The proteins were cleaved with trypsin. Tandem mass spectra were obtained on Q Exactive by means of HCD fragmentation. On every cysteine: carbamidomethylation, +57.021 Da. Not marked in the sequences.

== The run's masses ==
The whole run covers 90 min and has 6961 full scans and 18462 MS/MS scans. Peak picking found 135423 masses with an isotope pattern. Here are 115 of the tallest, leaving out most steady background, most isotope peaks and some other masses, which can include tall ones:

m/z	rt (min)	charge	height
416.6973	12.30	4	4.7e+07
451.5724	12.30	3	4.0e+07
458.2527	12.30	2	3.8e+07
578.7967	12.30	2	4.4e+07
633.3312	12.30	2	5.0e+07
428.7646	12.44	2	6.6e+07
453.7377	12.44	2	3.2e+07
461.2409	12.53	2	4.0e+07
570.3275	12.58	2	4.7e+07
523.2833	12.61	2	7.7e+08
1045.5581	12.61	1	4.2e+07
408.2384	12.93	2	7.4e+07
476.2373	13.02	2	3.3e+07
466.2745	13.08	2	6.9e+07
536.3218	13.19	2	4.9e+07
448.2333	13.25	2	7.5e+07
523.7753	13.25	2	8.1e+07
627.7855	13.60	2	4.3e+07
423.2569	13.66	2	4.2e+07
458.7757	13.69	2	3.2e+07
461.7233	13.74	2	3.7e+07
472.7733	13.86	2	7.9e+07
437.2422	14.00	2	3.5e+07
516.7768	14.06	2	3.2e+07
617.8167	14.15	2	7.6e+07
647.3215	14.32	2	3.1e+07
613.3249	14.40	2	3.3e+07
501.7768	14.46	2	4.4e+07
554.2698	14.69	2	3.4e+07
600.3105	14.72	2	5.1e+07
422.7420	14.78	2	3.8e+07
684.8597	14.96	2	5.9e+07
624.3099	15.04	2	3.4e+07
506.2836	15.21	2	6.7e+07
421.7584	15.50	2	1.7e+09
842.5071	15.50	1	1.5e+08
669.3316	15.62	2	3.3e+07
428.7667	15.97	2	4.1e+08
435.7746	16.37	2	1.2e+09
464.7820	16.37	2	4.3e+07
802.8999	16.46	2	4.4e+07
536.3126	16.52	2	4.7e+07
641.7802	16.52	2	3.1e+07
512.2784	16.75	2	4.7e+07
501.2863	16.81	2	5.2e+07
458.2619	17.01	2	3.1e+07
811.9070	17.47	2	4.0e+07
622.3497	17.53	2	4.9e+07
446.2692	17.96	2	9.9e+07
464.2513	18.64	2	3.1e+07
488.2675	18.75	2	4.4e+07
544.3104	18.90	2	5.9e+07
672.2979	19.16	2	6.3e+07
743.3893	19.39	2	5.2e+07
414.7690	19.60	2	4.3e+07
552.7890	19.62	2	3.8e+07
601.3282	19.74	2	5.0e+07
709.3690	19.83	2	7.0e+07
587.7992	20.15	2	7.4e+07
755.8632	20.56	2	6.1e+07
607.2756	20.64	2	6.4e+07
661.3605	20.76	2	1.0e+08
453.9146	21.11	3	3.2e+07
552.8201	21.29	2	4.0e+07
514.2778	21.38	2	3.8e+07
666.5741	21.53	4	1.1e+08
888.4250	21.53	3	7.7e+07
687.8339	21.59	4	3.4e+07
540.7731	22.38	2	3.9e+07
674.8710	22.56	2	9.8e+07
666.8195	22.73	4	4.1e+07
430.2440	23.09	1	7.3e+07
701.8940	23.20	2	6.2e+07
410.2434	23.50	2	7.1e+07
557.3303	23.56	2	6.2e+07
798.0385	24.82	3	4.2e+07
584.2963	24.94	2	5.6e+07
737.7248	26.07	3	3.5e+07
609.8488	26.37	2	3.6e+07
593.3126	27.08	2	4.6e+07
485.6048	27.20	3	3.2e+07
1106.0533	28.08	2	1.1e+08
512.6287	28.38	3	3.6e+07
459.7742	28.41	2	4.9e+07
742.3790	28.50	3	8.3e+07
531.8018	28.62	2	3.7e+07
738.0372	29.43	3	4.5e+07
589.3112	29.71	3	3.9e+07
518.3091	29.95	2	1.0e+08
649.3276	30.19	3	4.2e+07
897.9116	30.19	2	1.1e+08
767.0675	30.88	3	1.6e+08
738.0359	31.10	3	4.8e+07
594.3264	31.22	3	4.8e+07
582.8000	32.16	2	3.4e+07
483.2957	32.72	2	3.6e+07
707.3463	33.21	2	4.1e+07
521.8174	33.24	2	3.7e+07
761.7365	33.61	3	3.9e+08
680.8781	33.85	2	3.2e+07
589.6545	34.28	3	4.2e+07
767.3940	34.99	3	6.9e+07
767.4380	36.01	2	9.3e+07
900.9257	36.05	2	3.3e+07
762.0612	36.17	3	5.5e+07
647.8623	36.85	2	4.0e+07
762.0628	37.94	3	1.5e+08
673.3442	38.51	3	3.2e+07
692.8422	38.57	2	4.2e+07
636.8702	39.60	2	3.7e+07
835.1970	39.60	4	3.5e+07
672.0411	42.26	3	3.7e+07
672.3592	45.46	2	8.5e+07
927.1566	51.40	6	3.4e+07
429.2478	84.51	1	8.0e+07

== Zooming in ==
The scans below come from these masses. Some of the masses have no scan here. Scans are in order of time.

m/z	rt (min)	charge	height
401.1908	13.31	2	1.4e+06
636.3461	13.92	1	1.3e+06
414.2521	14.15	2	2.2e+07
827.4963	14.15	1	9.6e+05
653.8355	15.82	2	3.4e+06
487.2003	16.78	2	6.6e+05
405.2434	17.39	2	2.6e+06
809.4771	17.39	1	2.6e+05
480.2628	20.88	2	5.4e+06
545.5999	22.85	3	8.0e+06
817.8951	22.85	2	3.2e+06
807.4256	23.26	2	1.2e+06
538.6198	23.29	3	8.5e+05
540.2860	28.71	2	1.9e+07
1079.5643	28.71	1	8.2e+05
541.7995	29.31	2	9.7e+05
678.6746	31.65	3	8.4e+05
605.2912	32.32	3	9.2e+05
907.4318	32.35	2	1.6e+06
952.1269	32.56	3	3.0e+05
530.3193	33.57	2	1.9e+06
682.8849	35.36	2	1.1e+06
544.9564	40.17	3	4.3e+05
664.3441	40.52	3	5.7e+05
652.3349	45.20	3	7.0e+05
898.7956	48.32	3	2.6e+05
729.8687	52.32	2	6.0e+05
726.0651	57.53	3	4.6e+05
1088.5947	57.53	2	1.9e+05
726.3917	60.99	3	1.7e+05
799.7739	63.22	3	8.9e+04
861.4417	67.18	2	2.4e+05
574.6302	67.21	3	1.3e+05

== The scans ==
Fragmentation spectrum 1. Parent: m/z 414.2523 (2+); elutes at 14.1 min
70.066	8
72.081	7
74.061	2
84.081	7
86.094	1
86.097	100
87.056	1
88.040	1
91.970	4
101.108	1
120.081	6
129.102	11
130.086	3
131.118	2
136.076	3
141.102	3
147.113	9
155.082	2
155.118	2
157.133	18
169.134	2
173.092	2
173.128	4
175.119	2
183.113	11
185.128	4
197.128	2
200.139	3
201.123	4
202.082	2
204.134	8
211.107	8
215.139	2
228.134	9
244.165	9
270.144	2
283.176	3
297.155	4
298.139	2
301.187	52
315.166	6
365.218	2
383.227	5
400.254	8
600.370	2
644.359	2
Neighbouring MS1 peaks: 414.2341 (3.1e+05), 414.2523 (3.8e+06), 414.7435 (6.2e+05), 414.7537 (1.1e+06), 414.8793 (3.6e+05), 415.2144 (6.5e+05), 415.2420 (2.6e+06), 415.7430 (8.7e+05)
Fragment annotation:
y1 +K: 147.113
y2 +G: 204.134
y3 +P: 301.187
y4 +V: 400.254
y6 +SI: 600.370
b2 +LN: 228.134
b3 +S: 315.166
y1-H2O: 129.102
y1-NH3: 130.086
y3-H2O: 283.176
y4-NH3: 383.227
b2-NH3: 211.107
b3-H2O: 297.155
b3-NH3: 298.139
a2: 200.139
int(PG): 155.082
int(VP-CO): 169.134
int(SI-CO): 173.128
int(SI-H2O): 183.113
int(VP): 197.128
int(SI): 201.123
int(NS): 202.082
imm(P): 70.066
imm(V): 72.081
imm(K-NH3): 84.081
imm(L/I): 86.097
imm(N): 87.056
imm(K): 101.108
Sequence: LNSIVPGK - confident

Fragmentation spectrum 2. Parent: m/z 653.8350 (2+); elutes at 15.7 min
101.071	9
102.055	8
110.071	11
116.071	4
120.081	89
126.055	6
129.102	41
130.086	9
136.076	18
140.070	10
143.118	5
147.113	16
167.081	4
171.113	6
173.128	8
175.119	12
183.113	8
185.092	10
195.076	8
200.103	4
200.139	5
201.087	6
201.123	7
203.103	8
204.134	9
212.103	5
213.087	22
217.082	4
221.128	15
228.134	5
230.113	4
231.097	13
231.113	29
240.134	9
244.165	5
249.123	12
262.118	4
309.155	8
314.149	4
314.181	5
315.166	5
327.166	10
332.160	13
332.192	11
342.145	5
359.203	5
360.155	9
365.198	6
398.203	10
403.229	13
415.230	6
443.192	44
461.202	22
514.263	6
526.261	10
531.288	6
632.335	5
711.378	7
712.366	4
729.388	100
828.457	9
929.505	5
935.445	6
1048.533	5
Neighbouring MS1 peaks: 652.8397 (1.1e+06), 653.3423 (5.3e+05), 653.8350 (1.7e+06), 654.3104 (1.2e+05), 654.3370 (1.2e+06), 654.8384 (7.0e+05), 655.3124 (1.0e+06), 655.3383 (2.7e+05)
Fragment annotation: no assignments
Sequence: none found

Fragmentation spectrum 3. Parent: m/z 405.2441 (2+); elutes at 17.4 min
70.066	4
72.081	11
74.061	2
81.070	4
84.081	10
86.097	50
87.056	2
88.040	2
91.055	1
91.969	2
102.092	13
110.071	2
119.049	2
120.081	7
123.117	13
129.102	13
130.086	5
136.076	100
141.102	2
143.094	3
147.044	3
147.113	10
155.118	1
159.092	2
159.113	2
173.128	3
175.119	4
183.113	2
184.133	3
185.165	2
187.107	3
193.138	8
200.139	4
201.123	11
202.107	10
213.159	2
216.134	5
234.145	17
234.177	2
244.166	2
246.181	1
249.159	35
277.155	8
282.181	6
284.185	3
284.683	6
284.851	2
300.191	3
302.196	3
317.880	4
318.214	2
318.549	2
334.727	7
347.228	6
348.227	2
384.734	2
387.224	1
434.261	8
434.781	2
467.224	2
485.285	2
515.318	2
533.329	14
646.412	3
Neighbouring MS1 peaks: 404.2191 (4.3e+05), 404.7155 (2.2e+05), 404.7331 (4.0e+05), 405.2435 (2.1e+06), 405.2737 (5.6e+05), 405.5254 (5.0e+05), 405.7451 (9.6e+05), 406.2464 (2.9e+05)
Fragment annotation:
y1 +K: 147.113
y2 +S: 234.145
y3 +L: 347.228
y4 +S: 434.261
y5 +V: 533.329
y6 +L: 646.412
b2 +YL: 277.155
y1-H2O: 129.102
y1-NH3: 130.086
y2-H2O: 216.134
y5-H2O: 515.318
a2: 249.159
a3: 348.227
int(VS-CO): 159.113
int(SL-CO): 173.128
int(SL-H2O): 183.113
int(LV-CO): 185.165
int(VS): 187.107
int(SL): 201.123
int(LV): 213.159
int(LVS-H2O): 282.181
int(LVS): 300.191
int(VSLS): 387.224
imm(V): 72.081
imm(K-NH3): 84.081
imm(L/I): 86.097
imm(Y): 136.076
Sequence: YLVSLSK - confident

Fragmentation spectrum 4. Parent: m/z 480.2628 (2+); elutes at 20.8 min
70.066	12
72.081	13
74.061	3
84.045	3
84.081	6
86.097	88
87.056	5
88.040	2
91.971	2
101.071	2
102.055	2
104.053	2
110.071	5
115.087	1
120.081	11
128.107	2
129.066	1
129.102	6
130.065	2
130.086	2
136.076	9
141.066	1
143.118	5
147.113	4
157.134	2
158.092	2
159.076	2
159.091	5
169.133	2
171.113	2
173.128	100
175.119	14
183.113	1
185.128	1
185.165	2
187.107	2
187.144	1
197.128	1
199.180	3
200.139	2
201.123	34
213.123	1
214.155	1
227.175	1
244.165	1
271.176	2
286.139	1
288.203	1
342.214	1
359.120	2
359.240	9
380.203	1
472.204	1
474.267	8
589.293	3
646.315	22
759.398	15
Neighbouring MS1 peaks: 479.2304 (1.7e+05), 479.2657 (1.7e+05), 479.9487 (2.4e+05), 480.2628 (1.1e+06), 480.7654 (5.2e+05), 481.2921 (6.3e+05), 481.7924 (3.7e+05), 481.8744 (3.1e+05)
Fragment annotation:
y1 +R: 175.119
y2 +L: 288.203
y3 +A: 359.240
y4 +D: 474.267
y5 +D: 589.293
y6 +G: 646.315
y7 +L: 759.398
y7++: 380.203
b2 +SL: 201.123
y1-NH3: 158.092
y2-NH3: 271.176
y3-NH3: 342.214
b2-H2O: 183.113
a2: 173.128
int(LG-CO): 143.118
int(AL-CO): 157.134
int(LG): 171.113
int(AL): 185.128
int(LL-CO): 199.180
int(LL): 227.175
int(LGD): 286.139
int(GDDA): 359.120
imm(L/I): 86.097
imm(D): 88.040
Sequence: SLLGDDALR - confident

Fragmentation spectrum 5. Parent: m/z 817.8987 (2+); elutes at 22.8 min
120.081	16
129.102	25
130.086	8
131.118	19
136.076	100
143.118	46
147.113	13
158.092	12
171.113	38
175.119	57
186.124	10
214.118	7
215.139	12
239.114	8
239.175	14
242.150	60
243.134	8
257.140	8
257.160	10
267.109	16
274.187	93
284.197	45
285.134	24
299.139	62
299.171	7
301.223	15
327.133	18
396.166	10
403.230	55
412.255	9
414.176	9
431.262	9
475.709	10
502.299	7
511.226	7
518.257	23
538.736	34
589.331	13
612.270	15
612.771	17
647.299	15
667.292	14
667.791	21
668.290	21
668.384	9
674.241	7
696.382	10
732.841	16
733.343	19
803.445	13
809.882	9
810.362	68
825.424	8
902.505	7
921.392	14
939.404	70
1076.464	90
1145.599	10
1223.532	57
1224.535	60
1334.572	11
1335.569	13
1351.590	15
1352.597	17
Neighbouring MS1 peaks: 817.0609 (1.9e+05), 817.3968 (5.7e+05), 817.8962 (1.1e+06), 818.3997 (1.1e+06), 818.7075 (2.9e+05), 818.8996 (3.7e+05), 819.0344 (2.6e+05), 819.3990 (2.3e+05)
Fragment annotation:
y1 +R: 175.119
y2 +V: 274.187
y3 +E: 403.230
y4 +D: 518.257
y5 +E: 647.299
y6 +Y: 810.362
y7 +E: 939.404
y8 +H: 1076.464
y8++: 538.736
y9 +F: 1223.532
y9++: 612.270
y10 +Q: 1351.590
y11++ +L: 732.841
b2 +GL: 171.113
b3 +L: 284.197
b4 +Q: 412.255
b6 +FH: 696.382
b7 +E: 825.424
y1-NH3: 158.092
y2-NH3: 257.160
y7-H2O: 921.392
y10-NH3: 1334.572
y10-H2O++: 667.292
y10-NH3++: 667.791
a2: 143.118
a6: 668.384
int(HE-CO): 239.114
int(LQ): 242.150
int(FH-CO): 257.140
int(HE): 267.109
int(FH): 285.134
int(FHE-H2O): 396.166
int(FHE): 414.176
int(LLQF): 502.299
imm(F): 120.081
imm(Y): 136.076
y9++ 13C: 612.771
y10-NH3++ 13C: 668.290
y11++ 13C: 733.343
y9 13C: 1224.535
y10-NH3 13C: 1335.569
y10 13C: 1352.597
Sequence: GLLQFHEYEDEVR - confident

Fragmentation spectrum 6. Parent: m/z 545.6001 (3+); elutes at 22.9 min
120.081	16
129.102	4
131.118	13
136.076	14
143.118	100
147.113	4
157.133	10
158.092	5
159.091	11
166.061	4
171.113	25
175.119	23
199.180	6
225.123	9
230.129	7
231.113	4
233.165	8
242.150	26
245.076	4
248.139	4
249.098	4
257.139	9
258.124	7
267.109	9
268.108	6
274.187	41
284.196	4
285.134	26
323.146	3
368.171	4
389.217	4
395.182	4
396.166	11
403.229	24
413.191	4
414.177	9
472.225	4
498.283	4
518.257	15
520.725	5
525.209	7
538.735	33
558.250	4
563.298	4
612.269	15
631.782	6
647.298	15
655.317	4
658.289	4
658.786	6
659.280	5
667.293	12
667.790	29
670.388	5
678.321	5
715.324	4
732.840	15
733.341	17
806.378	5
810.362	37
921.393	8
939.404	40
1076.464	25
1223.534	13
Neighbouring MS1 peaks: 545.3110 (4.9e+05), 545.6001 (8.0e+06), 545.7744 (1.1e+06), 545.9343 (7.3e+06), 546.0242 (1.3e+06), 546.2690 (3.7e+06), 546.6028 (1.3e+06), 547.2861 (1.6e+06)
Same neutral mass as scan 5, at another charge and at about the same time. The peaks in common include that scan's y5, y6, y7, y8, y8++, y9, y9++ and y11++.
Fragment annotation:
y1 +R: 175.119
y2 +V: 274.187
y3 +E: 403.229
y4 +D: 518.257
y5 +E: 647.298
y6 +Y: 810.362
y7 +E: 939.404
y8 +H: 1076.464
y8++: 538.735
y9 +F: 1223.534
y9++: 612.269
y11++ +LQ: 732.840
b2 +GL: 171.113
b3 +L: 284.196
y1-NH3: 158.092
y7-H2O: 921.393
y10-H2O++: 667.293
y10-NH3++: 667.790
a2: 143.118
int(LQ): 242.150
int(ED): 245.076
int(HE-H2O): 249.098
int(FH-CO): 257.139
int(HE): 267.109
int(FH): 285.134
int(LQF): 389.217
int(FHE-H2O): 396.166
int(QFH): 413.191
int(FHE): 414.177
imm(F): 120.081
imm(Y): 136.076
y11++ 13C: 733.341
Sequence: GLLQFHEYEDEVR - confident

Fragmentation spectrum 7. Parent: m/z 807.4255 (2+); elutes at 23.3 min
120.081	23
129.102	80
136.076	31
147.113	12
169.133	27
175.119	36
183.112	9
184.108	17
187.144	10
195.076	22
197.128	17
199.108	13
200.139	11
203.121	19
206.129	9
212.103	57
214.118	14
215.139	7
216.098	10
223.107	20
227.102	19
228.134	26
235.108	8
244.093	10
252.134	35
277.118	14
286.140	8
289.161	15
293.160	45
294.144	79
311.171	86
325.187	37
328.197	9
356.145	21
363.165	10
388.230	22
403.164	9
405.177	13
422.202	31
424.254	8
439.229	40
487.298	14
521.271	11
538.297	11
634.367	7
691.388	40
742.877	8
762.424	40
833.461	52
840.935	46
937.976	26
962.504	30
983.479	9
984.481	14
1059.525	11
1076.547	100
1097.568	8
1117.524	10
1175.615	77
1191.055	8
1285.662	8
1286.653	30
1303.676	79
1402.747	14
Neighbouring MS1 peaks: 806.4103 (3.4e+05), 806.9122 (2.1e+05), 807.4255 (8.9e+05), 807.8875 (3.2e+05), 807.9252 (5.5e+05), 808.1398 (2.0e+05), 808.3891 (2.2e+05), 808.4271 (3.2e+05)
Fragment annotation:
y1 +R: 175.119
y2 +N: 289.161
y3 +V: 388.230
y4 +V: 487.298
y5 +F: 634.367
y6 +G: 691.388
y7 +A: 762.424
y8 +A: 833.461
y9 +E: 962.504
y10 +N: 1076.547
y11 +V: 1175.615
y12 +Q: 1303.676
y13 +V: 1402.747
b2 +NP: 212.103
b3 +V: 311.171
b4 +Q: 439.229
b5 +V: 538.297
y10-NH3: 1059.525
y12-H2O: 1285.662
y12-NH3: 1286.653
b2-NH3: 195.076
b3-H2O: 293.160
b3-NH3: 294.144
b4-NH3: 422.202
b5-NH3: 521.271
a2: 184.108
int(PV-CO): 169.133
int(PV): 197.128
int(VQ-CO): 200.139
int(VN): 214.118
int(NE-CO): 216.098
int(VQ): 228.134
int(NE): 244.093
int(PVQ): 325.187
int(PVQV): 424.254
imm(F): 120.081
Sequence: NPVQVNEAAGFVVNR - confident

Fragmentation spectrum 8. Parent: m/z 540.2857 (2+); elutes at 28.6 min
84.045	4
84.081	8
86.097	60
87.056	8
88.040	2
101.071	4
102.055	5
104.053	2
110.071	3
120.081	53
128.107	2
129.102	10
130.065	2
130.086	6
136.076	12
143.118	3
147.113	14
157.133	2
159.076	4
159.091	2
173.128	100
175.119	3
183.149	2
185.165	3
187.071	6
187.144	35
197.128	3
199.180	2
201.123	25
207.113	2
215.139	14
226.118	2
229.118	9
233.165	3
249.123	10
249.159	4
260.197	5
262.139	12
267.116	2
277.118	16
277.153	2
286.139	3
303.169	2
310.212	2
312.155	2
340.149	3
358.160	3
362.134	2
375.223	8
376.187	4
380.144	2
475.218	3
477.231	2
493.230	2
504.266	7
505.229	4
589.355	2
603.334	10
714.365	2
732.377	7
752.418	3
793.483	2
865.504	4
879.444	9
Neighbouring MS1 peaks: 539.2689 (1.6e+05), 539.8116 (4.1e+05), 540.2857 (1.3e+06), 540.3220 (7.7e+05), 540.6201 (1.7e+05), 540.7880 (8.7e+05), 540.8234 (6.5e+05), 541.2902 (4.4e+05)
Fragment annotation:
y1 +K: 147.113
y2 +D: 262.139
y3 +I: 375.223
y4 +E: 504.266
y5 +V: 603.334
y6 +E: 732.377
y7 +F: 879.444
b2 +SL: 201.123
b4 +FE: 477.231
y1-H2O: 129.102
y1-NH3: 130.086
y6-H2O: 714.365
a2: 173.128
int(EV): 229.118
int(FE-CO): 249.123
int(FE): 277.118
int(EVE-H2O): 340.149
int(EVE): 358.160
int(FEV): 376.187
int(FEVE): 505.229
imm(E-H2O): 84.045
imm(K-NH3): 84.081
imm(L/I): 86.097
imm(D): 88.040
imm(E): 102.055
imm(F): 120.081
Sequence: SLFEVEIDK - confident

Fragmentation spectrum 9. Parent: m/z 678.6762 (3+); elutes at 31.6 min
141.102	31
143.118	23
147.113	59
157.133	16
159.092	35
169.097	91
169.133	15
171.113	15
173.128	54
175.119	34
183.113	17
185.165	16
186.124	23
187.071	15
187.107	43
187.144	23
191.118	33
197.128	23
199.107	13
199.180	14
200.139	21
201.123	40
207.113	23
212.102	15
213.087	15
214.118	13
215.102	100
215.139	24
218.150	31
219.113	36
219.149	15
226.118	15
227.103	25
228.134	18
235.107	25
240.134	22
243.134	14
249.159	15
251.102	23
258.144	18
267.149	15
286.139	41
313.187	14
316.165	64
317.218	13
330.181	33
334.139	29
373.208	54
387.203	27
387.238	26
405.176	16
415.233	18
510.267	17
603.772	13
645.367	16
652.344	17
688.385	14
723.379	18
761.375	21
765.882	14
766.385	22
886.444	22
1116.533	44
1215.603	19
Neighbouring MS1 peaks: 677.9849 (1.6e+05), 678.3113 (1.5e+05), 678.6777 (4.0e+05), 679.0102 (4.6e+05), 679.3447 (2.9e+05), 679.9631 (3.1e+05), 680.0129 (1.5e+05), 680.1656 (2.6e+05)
Fragment annotation:
y1 +K: 147.113
y3 +PE: 373.208
y3++: 187.107
y4 +H: 510.267
y6 +AA: 652.344
y7 +A: 723.379
y8 +Y: 886.444
y10 +TE: 1116.533
y11 +V: 1215.603
y14++ +PAF: 765.882
b2 +VD: 215.102
b3 +A: 286.139
a3: 258.144
int(AAA): 214.118
int(APA): 240.134
int(FAP): 316.165
int(DAF): 334.139
int(AFAP): 387.203
int(DAFA): 405.176
int(PAFV): 415.233
y14++ 13C: 766.385
Sequence: VDAFAPAFVTEYAAAHPEK - fairly confident

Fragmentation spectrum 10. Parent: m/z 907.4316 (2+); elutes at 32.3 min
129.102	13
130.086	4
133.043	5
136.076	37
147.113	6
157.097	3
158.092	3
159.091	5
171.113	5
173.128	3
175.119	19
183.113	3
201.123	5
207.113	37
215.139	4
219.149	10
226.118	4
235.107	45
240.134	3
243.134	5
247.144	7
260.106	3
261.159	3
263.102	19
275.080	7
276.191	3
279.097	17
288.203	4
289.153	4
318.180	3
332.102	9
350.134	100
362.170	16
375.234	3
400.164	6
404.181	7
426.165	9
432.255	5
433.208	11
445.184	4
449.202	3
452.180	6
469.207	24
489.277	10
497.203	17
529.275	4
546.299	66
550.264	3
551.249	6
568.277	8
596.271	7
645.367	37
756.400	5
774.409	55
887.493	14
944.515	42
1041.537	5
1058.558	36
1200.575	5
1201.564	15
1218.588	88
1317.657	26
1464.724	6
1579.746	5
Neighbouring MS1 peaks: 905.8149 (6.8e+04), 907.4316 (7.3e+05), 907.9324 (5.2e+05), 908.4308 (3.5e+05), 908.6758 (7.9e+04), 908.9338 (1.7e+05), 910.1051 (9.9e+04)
Fragment annotation:
y1 +R: 175.119
y2 +L: 288.203
y3 +S: 375.234
y4 +G: 432.255
y5 +G: 489.277
y6 +G: 546.299
y7 +V: 645.367
y8 +E: 774.409
y9 +I: 887.493
y10 +G: 944.515
y11 +N: 1058.558
y12 +C: 1218.588
y13 +V: 1317.657
y14 +F: 1464.724
y15 +D: 1579.746
b2 +AY: 235.107
b3 +D: 350.134
b4 +F: 497.203
b5 +V: 596.271
y1-NH3: 158.092
y6-NH3: 529.275
y8-H2O: 756.400
y11-NH3: 1041.537
y12-H2O: 1200.575
y12-NH3: 1201.564
a2: 207.113
a4: 469.207
a5: 568.277
int(VG-CO): 129.102
int(VG): 157.097
int(GI): 171.113
int(SL-CO): 173.128
int(SL-H2O): 183.113
int(SL): 201.123
int(IE-CO): 215.139
int(FV-CO): 219.149
int(IE): 243.134
int(FV): 247.144
int(VC): 260.106
int(DF): 263.102
int(CN): 275.080
int(YD): 279.097
int(CNG): 332.102
int(DFV): 362.170
int(YDF): 426.165
int(CNGI): 445.184
imm(C(cam)): 133.043
imm(Y): 136.076
Sequence: AYDFVCNGIEVGGGSLR - confident

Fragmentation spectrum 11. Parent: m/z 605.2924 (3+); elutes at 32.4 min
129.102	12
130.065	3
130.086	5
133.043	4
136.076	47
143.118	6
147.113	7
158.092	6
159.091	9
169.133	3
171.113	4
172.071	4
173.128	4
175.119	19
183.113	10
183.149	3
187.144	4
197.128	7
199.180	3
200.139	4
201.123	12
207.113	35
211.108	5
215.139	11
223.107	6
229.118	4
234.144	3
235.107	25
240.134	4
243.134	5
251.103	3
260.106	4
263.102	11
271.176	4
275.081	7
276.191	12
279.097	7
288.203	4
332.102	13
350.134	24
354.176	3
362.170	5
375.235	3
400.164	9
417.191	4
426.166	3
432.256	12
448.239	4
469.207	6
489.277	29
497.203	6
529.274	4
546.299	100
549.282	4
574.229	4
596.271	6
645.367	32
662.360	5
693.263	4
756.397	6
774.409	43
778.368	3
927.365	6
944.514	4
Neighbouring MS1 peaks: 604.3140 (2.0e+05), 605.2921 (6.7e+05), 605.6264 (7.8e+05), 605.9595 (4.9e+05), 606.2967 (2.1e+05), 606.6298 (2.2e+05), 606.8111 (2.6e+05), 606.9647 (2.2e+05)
Same neutral mass as scan 10, in a different charge state and at about the same time. Shared peaks include that scan's y2, y3, y4, y5, y6, y7, y8 and y10.
Fragment annotation:
y1 +R: 175.119
y2 +L: 288.203
y3 +S: 375.235
y4 +G: 432.256
y5 +G: 489.277
y6 +G: 546.299
y7 +V: 645.367
y8 +E: 774.409
y10 +GI: 944.514
b2 +AY: 235.107
b3 +D: 350.134
b4 +F: 497.203
b5 +V: 596.271
b8 +CNG: 927.365
y1-NH3: 158.092
y2-NH3: 271.176
y6-NH3: 529.274
y8-H2O: 756.397
a2: 207.113
a4: 469.207
int(GI-CO): 143.118
int(GI): 171.113
int(NG): 172.071
int(SL-CO): 173.128
int(SL-H2O): 183.113
int(SL): 201.123
int(EV-H2O): 211.108
int(IE-CO): 215.139
int(EV): 229.118
int(IE): 243.134
int(YD-CO): 251.103
int(VC): 260.106
int(DF): 263.102
int(CN): 275.081
int(YD): 279.097
int(CNG): 332.102
int(DFV): 362.170
int(YDF): 426.166
imm(C(cam)): 133.043
imm(Y): 136.076
Sequence: AYDFVCNGIEVGGGSLR - confident

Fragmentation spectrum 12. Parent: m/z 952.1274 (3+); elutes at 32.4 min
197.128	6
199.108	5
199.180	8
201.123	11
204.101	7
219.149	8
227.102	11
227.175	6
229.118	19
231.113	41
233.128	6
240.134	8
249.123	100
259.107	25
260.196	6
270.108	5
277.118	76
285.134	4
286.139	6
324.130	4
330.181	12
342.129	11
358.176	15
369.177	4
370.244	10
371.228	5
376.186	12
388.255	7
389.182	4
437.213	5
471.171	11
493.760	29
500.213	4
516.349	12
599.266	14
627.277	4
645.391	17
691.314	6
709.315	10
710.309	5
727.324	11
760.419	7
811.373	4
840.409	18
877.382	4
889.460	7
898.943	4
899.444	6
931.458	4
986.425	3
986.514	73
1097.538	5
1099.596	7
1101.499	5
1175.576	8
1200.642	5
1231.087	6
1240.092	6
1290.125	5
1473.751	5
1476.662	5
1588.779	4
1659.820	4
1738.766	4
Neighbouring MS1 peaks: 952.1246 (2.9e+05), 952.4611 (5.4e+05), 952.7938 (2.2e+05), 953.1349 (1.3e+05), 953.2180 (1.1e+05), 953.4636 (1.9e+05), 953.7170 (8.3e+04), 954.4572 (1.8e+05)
Fragment annotation:
y2 +IK: 260.196
y3 +Q: 388.255
y4 +K: 516.349
y5 +E: 645.391
y6 +D: 760.419
y7 +E: 889.460
y8 +P: 986.514
y8++: 493.760
y9 +L: 1099.596
y10 +T: 1200.642
y12 +LC: 1473.751
y13 +D: 1588.779
y14 +A: 1659.820
y15++ +H: 898.943
y20++: 1175.576
y21++ +E: 1240.092
b2 +EF: 277.118
b3 +V: 376.186
y3-H2O: 370.244
y3-NH3: 371.228
y21-H2O++: 1231.087
b2-H2O: 259.107
b3-H2O: 358.176
a2: 249.123
int(PE-CO): 199.108
int(VE-CO): 201.123
int(PE): 227.102
int(VE): 229.118
int(FH): 285.134
int(VEG): 286.139
int(HAD): 324.130
int(PED): 342.129
int(HADL): 437.213
int(PEDE): 471.171
int(PEDEK): 599.266
int(PEDEKQ): 727.324
y15++ 13C: 899.444
Sequence: EFVEGTFTFHADLCTLPEDEKQIK - confident

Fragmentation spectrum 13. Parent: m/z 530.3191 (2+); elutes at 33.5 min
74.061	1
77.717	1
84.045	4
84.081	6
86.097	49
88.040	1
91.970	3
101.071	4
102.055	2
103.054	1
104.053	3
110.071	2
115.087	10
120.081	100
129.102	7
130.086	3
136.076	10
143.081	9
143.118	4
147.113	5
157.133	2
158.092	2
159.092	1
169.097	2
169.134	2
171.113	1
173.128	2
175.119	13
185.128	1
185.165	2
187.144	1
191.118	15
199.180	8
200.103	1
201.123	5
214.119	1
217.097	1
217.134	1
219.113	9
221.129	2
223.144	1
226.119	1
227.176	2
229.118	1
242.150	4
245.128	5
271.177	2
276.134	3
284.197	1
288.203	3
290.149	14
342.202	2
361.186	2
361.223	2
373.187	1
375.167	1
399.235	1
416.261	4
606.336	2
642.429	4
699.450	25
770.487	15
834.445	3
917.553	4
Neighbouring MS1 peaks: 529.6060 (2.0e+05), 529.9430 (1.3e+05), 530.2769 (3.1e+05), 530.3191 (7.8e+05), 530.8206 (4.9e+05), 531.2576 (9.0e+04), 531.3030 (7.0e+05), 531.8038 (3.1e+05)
Fragment annotation:
y1 +R: 175.119
y2 +L: 288.203
y3 +Q: 416.261
y5 +IL: 642.429
y6 +G: 699.450
y7 +A: 770.487
y8 +F: 917.553
b2 +AA: 143.081
b3 +F: 290.149
b4 +A: 361.186
y1-NH3: 158.092
y2-NH3: 271.177
y3-NH3: 399.235
a2: 115.087
int(GI-CO): 143.118
int(GI): 171.113
int(AF-CO): 191.118
int(IL-CO): 199.180
int(AF): 219.113
int(IL): 227.176
int(LQ): 242.150
int(FAG): 276.134
int(GIL): 284.197
imm(Q-NH3): 84.045
imm(L/I): 86.097
imm(Q): 101.071
imm(F): 120.081
Sequence: AAFAGILQLR - fairly confident

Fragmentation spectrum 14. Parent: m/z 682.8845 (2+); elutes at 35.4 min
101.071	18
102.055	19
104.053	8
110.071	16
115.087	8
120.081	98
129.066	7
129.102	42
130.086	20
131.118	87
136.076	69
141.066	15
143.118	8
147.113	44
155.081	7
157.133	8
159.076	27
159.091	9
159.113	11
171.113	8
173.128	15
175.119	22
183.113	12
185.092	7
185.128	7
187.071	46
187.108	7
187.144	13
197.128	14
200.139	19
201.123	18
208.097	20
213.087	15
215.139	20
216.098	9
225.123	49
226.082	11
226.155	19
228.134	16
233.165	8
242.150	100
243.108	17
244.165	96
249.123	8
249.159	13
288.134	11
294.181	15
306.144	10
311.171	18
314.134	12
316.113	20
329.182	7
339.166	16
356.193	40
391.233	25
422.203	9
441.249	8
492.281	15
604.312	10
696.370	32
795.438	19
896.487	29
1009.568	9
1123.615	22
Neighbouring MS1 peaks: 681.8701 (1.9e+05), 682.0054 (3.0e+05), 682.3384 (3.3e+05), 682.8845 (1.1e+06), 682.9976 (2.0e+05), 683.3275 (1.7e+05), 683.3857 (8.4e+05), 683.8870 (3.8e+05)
Fragment annotation:
y1 +K: 147.113
y2 +P: 244.165
y3 +F: 391.233
y4 +T: 492.281
y6 +GF: 696.370
y7 +V: 795.438
y8 +T: 896.487
y9 +L: 1009.568
y10 +N: 1123.615
b2 +LQ: 242.150
b3 +N: 356.193
y1-H2O: 129.102
y1-NH3: 130.086
y2-H2O: 226.155
b2-NH3: 225.123
b3-NH3: 339.166
int(TV-CO): 173.128
int(TV-H2O): 183.113
int(LT-CO): 187.144
int(LT-H2O): 197.128
int(NL-CO): 200.139
int(TV): 201.123
int(LT): 215.139
int(NL): 228.134
int(QN): 243.108
int(FT): 249.123
int(GFT-H2O): 288.134
int(GFT): 306.144
int(NLT-H2O): 311.171
int(NLT): 329.182
imm(Q): 101.071
imm(F): 120.081
Sequence: LQNLTVGFTFPK - confident

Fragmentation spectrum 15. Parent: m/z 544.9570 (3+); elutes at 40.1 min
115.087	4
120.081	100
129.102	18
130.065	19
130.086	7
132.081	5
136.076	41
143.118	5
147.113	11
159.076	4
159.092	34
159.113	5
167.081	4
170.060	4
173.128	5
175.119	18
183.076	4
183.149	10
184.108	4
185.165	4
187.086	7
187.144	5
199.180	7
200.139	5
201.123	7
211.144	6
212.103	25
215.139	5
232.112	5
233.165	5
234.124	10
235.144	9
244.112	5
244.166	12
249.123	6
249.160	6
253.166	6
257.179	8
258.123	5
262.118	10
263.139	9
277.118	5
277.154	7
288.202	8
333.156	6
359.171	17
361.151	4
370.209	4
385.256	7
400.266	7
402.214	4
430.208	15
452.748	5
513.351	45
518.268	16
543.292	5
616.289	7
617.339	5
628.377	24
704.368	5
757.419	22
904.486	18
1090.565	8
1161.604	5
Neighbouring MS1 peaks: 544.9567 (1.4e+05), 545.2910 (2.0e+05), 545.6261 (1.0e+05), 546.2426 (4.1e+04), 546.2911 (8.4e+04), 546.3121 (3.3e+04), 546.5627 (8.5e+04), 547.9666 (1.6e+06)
Fragment annotation:
y1 +K: 147.113
y2 +P: 244.166
y3 +R: 400.266
y4 +L: 513.351
y4++: 257.179
y5 +D: 628.377
y6 +E: 757.419
y7 +F: 904.486
y7++: 452.748
y8 +W: 1090.565
y9 +A: 1161.604
b2 +LP: 211.144
b5 +NFA: 543.292
y1-H2O: 129.102
y1-NH3: 130.086
y6-H2O++: 370.209
a2: 183.149
int(PN-CO): 184.108
int(PN): 212.103
int(NF-CO): 234.124
int(FE-CO): 249.123
int(AW): 258.123
int(NF): 262.118
int(FE): 277.118
int(NFA): 333.156
int(PNF): 359.171
int(PNFA): 430.208
int(PNFAW): 616.289
imm(F): 120.081
imm(W): 159.092
Sequence: LPNFAWFEDLRPK - tentative; LPNFAWFEDIRPK - tentative

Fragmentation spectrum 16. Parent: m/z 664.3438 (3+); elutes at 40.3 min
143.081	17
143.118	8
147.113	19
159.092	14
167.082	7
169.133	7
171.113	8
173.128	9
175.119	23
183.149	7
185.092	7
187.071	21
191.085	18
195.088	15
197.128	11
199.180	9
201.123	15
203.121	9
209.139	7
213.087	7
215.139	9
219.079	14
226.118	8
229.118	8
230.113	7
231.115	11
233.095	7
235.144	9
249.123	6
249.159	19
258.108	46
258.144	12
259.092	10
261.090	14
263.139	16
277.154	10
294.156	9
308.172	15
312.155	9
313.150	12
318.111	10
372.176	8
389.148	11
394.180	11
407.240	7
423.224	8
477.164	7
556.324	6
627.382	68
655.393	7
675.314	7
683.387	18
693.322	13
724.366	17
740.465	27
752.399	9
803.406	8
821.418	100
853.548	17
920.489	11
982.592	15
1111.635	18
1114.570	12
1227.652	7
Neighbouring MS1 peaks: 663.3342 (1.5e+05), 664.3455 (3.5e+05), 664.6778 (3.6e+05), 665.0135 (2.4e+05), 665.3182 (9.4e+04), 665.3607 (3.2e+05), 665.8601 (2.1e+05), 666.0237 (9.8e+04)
Fragment annotation:
y1 +K: 147.113
y3 +FE: 423.224
y6 +PGF: 724.366
y7 +P: 821.418
y8 +V: 920.489
y10 +GH: 1114.570
y11 +I: 1227.652
y13++ +YI: 752.399
b3 +AGE: 258.108
b4 +M: 389.148
y2-H2O: 258.144
y7-H2O: 803.406
a3: 230.113
int(GHV): 294.156
int(IGH): 308.172
int(GEM): 318.111
int(MVY): 394.180
int(IGHV): 407.240
int(PPGFFE): 675.314
Sequence: AGEMVYIIGHVPPGFFEK - confident

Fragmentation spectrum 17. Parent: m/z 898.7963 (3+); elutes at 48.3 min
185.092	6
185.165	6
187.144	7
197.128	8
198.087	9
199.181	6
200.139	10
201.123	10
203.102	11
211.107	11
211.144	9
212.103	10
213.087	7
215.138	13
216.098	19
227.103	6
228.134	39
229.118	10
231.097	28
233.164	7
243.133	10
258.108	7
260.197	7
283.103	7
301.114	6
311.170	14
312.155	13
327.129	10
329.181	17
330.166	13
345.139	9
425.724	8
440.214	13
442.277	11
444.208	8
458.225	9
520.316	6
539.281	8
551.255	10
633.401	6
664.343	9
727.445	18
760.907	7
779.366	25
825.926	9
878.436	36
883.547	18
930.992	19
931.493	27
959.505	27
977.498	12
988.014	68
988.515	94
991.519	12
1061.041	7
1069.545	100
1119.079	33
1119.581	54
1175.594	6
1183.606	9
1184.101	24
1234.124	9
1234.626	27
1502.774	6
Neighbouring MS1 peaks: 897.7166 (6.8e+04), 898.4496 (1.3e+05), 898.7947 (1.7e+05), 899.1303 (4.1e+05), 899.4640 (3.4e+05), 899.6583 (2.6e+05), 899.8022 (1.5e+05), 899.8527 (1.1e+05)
Fragment annotation:
y7: 727.445
y8 +R: 883.547
y8++: 442.277
y14++: 825.926
y16++ +PI: 930.992
y17++ +G: 959.505
y18++ +G: 988.014
y19++ +Y: 1069.545
y20++ +V: 1119.079
y21++ +E: 1183.606
y22++ +T: 1234.124
b2 +LN: 228.134
b3 +T: 329.181
b4 +E: 458.225
y19-NH3++: 1061.041
b2-NH3: 211.107
b3-H2O: 311.170
b3-NH3: 312.155
b4-H2O: 440.214
b5-H2O: 539.281
a2: 200.139
int(LT-CO): 187.144
int(LT-H2O): 197.128
int(NT-H2O): 198.087
int(EV-CO): 201.123
int(TE-CO): 203.102
int(PI): 211.144
int(GGP): 212.103
int(TE-H2O): 213.087
int(LT): 215.138
int(NT): 216.098
int(EV): 229.118
int(TE): 231.097
int(NTE-H2O): 327.129
int(TEV): 330.166
int(NTE): 345.139
int(NTEV): 444.208
y16++ 13C: 931.493
y18++ 13C: 988.515
y20++ 13C: 1119.581
y21++ 13C: 1184.101
Sequence: LNTEVYGGPIM[+15.9949]ATWFDRPLTLAGR - tentative; LNTEVYGGPIMSTWFDRPLTLAGR - doubtful

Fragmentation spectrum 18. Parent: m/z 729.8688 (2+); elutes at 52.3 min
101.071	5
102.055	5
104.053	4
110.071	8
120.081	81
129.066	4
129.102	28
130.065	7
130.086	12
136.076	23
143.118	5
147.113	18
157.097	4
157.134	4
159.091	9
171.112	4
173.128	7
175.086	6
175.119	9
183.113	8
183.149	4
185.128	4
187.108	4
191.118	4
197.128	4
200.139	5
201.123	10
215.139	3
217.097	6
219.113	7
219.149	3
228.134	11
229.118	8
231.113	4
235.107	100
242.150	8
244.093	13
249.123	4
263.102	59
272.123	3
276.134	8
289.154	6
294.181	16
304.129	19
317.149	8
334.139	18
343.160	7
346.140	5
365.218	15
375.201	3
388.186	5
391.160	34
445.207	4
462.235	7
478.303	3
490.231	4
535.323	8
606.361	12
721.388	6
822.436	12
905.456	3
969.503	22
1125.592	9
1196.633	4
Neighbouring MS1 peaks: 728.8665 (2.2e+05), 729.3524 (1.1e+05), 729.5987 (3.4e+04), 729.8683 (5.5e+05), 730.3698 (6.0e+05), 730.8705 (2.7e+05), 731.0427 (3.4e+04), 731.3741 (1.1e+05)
Fragment annotation:
y1 +K: 147.113
y2 +F: 294.181
y3 +A: 365.218
y4 +L: 478.303
y5 +G: 535.323
y6 +A: 606.361
y7 +D: 721.388
y8 +T: 822.436
y9 +F: 969.503
y11 +GV: 1125.592
y12 +A: 1196.633
b2 +DF: 263.102
b3 +A: 334.139
b4 +G: 391.160
b5 +V: 490.231
y1-H2O: 129.102
y1-NH3: 130.086
a2: 235.107
a5: 462.235
int(AG-CO): 101.071
int(AG): 129.066
int(GL-CO): 143.118
int(GV): 157.097
int(LA-CO): 157.134
int(GL): 171.112
int(LA): 185.128
int(FA-CO): 191.118
int(FA): 219.113
int(AGV): 228.134
int(FT-H2O): 231.113
int(AGL): 242.150
int(DAG): 244.093
int(FT): 249.123
int(FAG): 276.134
int(FAGV): 375.201
imm(F): 120.081
Sequence: DFAGVFTDAGLAFK - confident

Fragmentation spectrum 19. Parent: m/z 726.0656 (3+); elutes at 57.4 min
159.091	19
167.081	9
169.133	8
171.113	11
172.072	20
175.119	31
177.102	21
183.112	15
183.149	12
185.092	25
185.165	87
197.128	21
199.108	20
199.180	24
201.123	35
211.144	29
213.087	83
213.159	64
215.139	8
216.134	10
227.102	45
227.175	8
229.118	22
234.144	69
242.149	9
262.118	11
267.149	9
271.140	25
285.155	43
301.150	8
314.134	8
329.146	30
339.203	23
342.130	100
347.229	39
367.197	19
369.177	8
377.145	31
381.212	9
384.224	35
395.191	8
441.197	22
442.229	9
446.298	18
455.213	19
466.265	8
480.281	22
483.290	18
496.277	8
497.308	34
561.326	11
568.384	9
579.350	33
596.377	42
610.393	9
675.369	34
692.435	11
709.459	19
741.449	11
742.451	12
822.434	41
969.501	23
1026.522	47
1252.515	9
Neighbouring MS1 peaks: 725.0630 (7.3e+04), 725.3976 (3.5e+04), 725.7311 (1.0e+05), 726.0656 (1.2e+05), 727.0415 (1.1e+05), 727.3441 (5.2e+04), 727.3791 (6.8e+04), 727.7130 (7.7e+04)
Fragment annotation:
y2 +SK: 234.144
y3 +I: 347.229
y4 +V: 446.298
y5 +D: 561.326
y6 +N: 675.369
y7 +F: 822.434
y8 +F: 969.501
y9 +G: 1026.522
b2 +VI: 213.159
b5 +VNG: 483.290
b6 +I: 596.377
b7 +I: 709.459
y2-H2O: 216.134
y4-NH3++: 215.139
b5-NH3: 466.265
b6-NH3: 579.350
b7-NH3: 692.435
a2: 185.165
a6: 568.384
int(VNG): 271.140
int(NGI): 285.155
int(NDV): 329.146
int(PDE): 342.130
int(FND): 377.145
int(IVNG): 384.224
int(PDEV): 441.197
int(NDVI): 442.229
int(IPDE): 455.213
Sequence: VIVNGIIPDEVGFFNDVISK at M+1 - confident

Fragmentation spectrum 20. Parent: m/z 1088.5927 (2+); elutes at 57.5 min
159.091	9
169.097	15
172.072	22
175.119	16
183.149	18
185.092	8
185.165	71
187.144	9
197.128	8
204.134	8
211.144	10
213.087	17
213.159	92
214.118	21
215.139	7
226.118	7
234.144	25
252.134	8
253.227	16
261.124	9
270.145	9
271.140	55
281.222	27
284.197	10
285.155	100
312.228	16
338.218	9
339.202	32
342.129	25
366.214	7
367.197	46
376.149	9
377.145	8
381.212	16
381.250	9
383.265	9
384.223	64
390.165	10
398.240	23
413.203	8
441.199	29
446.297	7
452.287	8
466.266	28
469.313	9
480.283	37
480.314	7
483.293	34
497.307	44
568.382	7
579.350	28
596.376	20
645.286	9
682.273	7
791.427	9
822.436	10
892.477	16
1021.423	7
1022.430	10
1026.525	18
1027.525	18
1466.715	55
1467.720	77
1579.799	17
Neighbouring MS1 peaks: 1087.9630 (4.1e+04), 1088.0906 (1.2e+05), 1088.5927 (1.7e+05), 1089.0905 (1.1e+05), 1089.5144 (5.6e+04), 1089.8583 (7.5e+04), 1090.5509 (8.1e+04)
Fragment annotation:
y2 +SK: 234.144
y4 +VI: 446.297
y7 +FND: 822.436
y9 +GF: 1026.525
y13: 1466.715
y14 +I: 1579.799
b2 +VI: 213.159
b3 +V: 312.228
b5 +NG: 483.293
b6 +I: 596.376
b5-NH3: 466.266
b6-NH3: 579.350
a2: 185.165
a6: 568.382
int(VNG): 271.140
int(GII): 284.197
int(NGI): 285.155
int(PDE): 342.129
int(FND): 377.145
int(GIIP): 381.250
int(IVNG): 384.223
int(NGII): 398.240
int(PDEV): 441.199
int(PDEVGF): 645.286
y9 13C: 1027.525
y13 13C: 1467.720
Sequence: VIVNGIIPDEVGFFNDVISK at M+1 - fairly confident

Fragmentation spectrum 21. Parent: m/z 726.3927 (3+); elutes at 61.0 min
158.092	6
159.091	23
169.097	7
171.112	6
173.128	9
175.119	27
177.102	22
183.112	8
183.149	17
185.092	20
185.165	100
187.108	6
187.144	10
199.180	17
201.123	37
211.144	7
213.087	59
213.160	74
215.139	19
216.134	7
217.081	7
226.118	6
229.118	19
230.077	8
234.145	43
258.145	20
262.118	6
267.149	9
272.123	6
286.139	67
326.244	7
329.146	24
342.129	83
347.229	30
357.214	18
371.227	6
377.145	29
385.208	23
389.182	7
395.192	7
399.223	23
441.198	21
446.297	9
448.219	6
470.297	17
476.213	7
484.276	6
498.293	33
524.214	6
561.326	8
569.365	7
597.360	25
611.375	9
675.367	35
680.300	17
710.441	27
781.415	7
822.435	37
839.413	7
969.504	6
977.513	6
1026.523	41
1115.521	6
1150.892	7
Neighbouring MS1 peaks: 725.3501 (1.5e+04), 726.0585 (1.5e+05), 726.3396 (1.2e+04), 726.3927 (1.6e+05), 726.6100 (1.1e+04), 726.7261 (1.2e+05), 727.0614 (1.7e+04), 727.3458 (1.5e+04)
Fragment annotation:
y2 +SK: 234.145
y3 +I: 347.229
y4 +V: 446.297
y5 +D: 561.326
y6 +N: 675.367
y7 +F: 822.435
y8 +F: 969.504
y9 +G: 1026.523
b2 +VI: 213.160
b5 +VN[+0.9840]G: 484.276
b6 +I: 597.360
b7 +I: 710.441
y2-H2O: 216.134
y4-NH3++: 215.139
a2: 185.165
a6: 569.365
int(VN[+0.9840]G): 272.123
int(N[+0.9840]GI): 286.139
int(NDV): 329.146
int(PDE): 342.129
int(FND): 377.145
int(IVN[+0.9840]G): 385.208
int(N[+0.9840]GII): 399.223
int(PDEV): 441.198
int(FNDV): 476.213
int(FFND): 524.214
Sequence: VIVN[+0.9840]GIIPDEVGFFNDVISK at M+1 - fairly confident

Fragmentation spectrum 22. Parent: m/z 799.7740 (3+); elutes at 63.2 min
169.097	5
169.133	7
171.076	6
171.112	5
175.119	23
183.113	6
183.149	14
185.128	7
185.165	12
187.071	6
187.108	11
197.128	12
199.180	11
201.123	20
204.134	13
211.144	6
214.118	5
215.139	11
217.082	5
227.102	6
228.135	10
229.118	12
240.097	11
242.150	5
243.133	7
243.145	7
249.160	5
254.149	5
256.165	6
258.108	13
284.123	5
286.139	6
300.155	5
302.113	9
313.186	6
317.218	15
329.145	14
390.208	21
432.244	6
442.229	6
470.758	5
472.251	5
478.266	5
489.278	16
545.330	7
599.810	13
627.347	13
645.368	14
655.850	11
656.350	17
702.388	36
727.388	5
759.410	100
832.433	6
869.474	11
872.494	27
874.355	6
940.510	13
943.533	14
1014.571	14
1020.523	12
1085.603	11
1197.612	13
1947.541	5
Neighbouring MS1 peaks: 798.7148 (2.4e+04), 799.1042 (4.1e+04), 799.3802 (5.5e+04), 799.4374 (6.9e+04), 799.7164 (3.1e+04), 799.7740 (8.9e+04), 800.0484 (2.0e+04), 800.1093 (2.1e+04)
Fragment annotation:
y1 +R: 175.119
y4 +GAS: 390.208
y5 +V: 489.278
y7 +GV: 645.368
y8 +G: 702.388
y9 +G: 759.410
y10 +L: 872.494
y11 +A: 943.533
y12 +A: 1014.571
y13 +A: 1085.603
b3 +DVN: 329.145
b6 +KGI: 627.347
b8 +EL: 869.474
b9 +A: 940.510
b9++: 470.758
b11 +EQ: 1197.612
b12++ +L: 655.850
y5-NH3: 472.251
a2: 187.108
int(GI): 171.112
int(LA): 185.128
int(VN): 214.118
int(IE-CO): 215.139
int(LGG): 228.135
int(EQ-H2O): 240.097
int(QL): 242.150
int(IE): 243.133
int(NK): 243.145
int(LAA): 256.165
int(EQ): 258.108
int(GIE): 300.155
int(QLA): 313.186
int(LAEQ): 442.229
b12++ 13C: 656.350
Sequence: DVNKGIELAEQLAAALGGGVVGASR at M+2 - confident

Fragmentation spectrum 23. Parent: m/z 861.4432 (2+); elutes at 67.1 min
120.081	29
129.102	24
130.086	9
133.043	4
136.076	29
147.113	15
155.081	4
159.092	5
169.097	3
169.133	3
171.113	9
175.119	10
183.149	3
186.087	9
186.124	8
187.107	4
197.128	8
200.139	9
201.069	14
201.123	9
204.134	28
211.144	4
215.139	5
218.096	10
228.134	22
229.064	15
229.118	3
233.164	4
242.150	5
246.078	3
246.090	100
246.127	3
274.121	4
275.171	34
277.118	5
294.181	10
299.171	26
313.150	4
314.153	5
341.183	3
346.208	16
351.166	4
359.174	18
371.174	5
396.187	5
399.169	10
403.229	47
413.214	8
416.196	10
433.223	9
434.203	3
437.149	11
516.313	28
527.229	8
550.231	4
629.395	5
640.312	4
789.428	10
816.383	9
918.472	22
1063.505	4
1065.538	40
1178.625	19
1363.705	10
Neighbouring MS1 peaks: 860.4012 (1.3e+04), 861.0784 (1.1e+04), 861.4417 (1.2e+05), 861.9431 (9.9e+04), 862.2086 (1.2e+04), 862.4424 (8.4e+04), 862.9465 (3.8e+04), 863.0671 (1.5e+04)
Fragment annotation:
y1 +K: 147.113
y2 +G: 204.134
y3 +A: 275.171
y4 +A: 346.208
y5 +G: 403.229
y6 +L: 516.313
y7 +I: 629.395
y8 +C: 789.428
y9 +E: 918.472
y10 +F: 1065.538
y11 +I: 1178.625
y13 +GQ: 1363.705
b2 +MN: 246.090
b3 +L: 359.174
b4 +G: 416.196
y1-H2O: 129.102
y1-NH3: 130.086
y2-H2O: 186.124
y2-NH3: 187.107
b2-NH3: 229.064
b4-NH3: 399.169
b5-NH3: 527.229
b6-NH3: 640.312
a2: 218.096
int(LG): 171.113
int(GQ): 186.087
int(NL-CO): 200.139
int(NL): 228.134
int(QI): 242.150
int(CI-CO): 246.127
int(CI): 274.121
int(FE): 277.118
int(LGQ): 299.171
int(NLGQ): 413.214
int(FEC): 437.149
int(IFEC): 550.231
imm(F): 120.081
imm(C(cam)): 133.043
Sequence: MNLGQIFECILGAAGK - confident

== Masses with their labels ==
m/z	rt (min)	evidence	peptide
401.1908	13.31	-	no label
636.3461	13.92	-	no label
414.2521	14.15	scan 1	LNSIVPGK
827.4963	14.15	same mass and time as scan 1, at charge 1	LNSIVPGK
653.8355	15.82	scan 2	no label
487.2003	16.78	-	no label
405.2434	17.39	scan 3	YLVSLSK
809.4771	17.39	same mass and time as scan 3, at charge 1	YLVSLSK
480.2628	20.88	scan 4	SLLGDDALR
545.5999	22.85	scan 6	GLLQFHEYEDEVR
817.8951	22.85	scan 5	GLLQFHEYEDEVR
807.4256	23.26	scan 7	NPVQVNEAAGFVVNR
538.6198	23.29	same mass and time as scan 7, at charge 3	NPVQVNEAAGFVVNR
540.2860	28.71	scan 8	SLFEVEIDK
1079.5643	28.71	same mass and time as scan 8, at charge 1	SLFEVEIDK
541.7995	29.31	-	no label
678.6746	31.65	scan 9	VDAFAPAFVTEYAAAHPEK
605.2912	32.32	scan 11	AYDFVCNGIEVGGGSLR
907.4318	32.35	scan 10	AYDFVCNGIEVGGGSLR
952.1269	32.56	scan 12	EFVEGTFTFHADLCTLPEDEKQIK
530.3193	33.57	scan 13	AAFAGILQLR
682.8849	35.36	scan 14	LQNLTVGFTFPK
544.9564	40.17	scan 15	LPNFAWFEDLRPK (I or L uncertain)
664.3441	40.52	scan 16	AGEMVYIIGHVPPGFFEK
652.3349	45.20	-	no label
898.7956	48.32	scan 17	LNTEVYGGPIM[+15.9949]ATWFDRPLTLAGR (uncertain)
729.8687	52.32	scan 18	DFAGVFTDAGLAFK
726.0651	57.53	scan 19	VIVNGIIPDEVGFFNDVISK at M+1
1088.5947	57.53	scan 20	VIVNGIIPDEVGFFNDVISK at M+1
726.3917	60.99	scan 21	VIVN[+0.9840]GIIPDEVGFFNDVISK at M+1
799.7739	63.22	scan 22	DVNKGIELAEQLAAALGGGVVGASR at M+2
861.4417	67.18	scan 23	MNLGQIFECILGAAGK
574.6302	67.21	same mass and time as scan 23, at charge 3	MNLGQIFECILGAAGK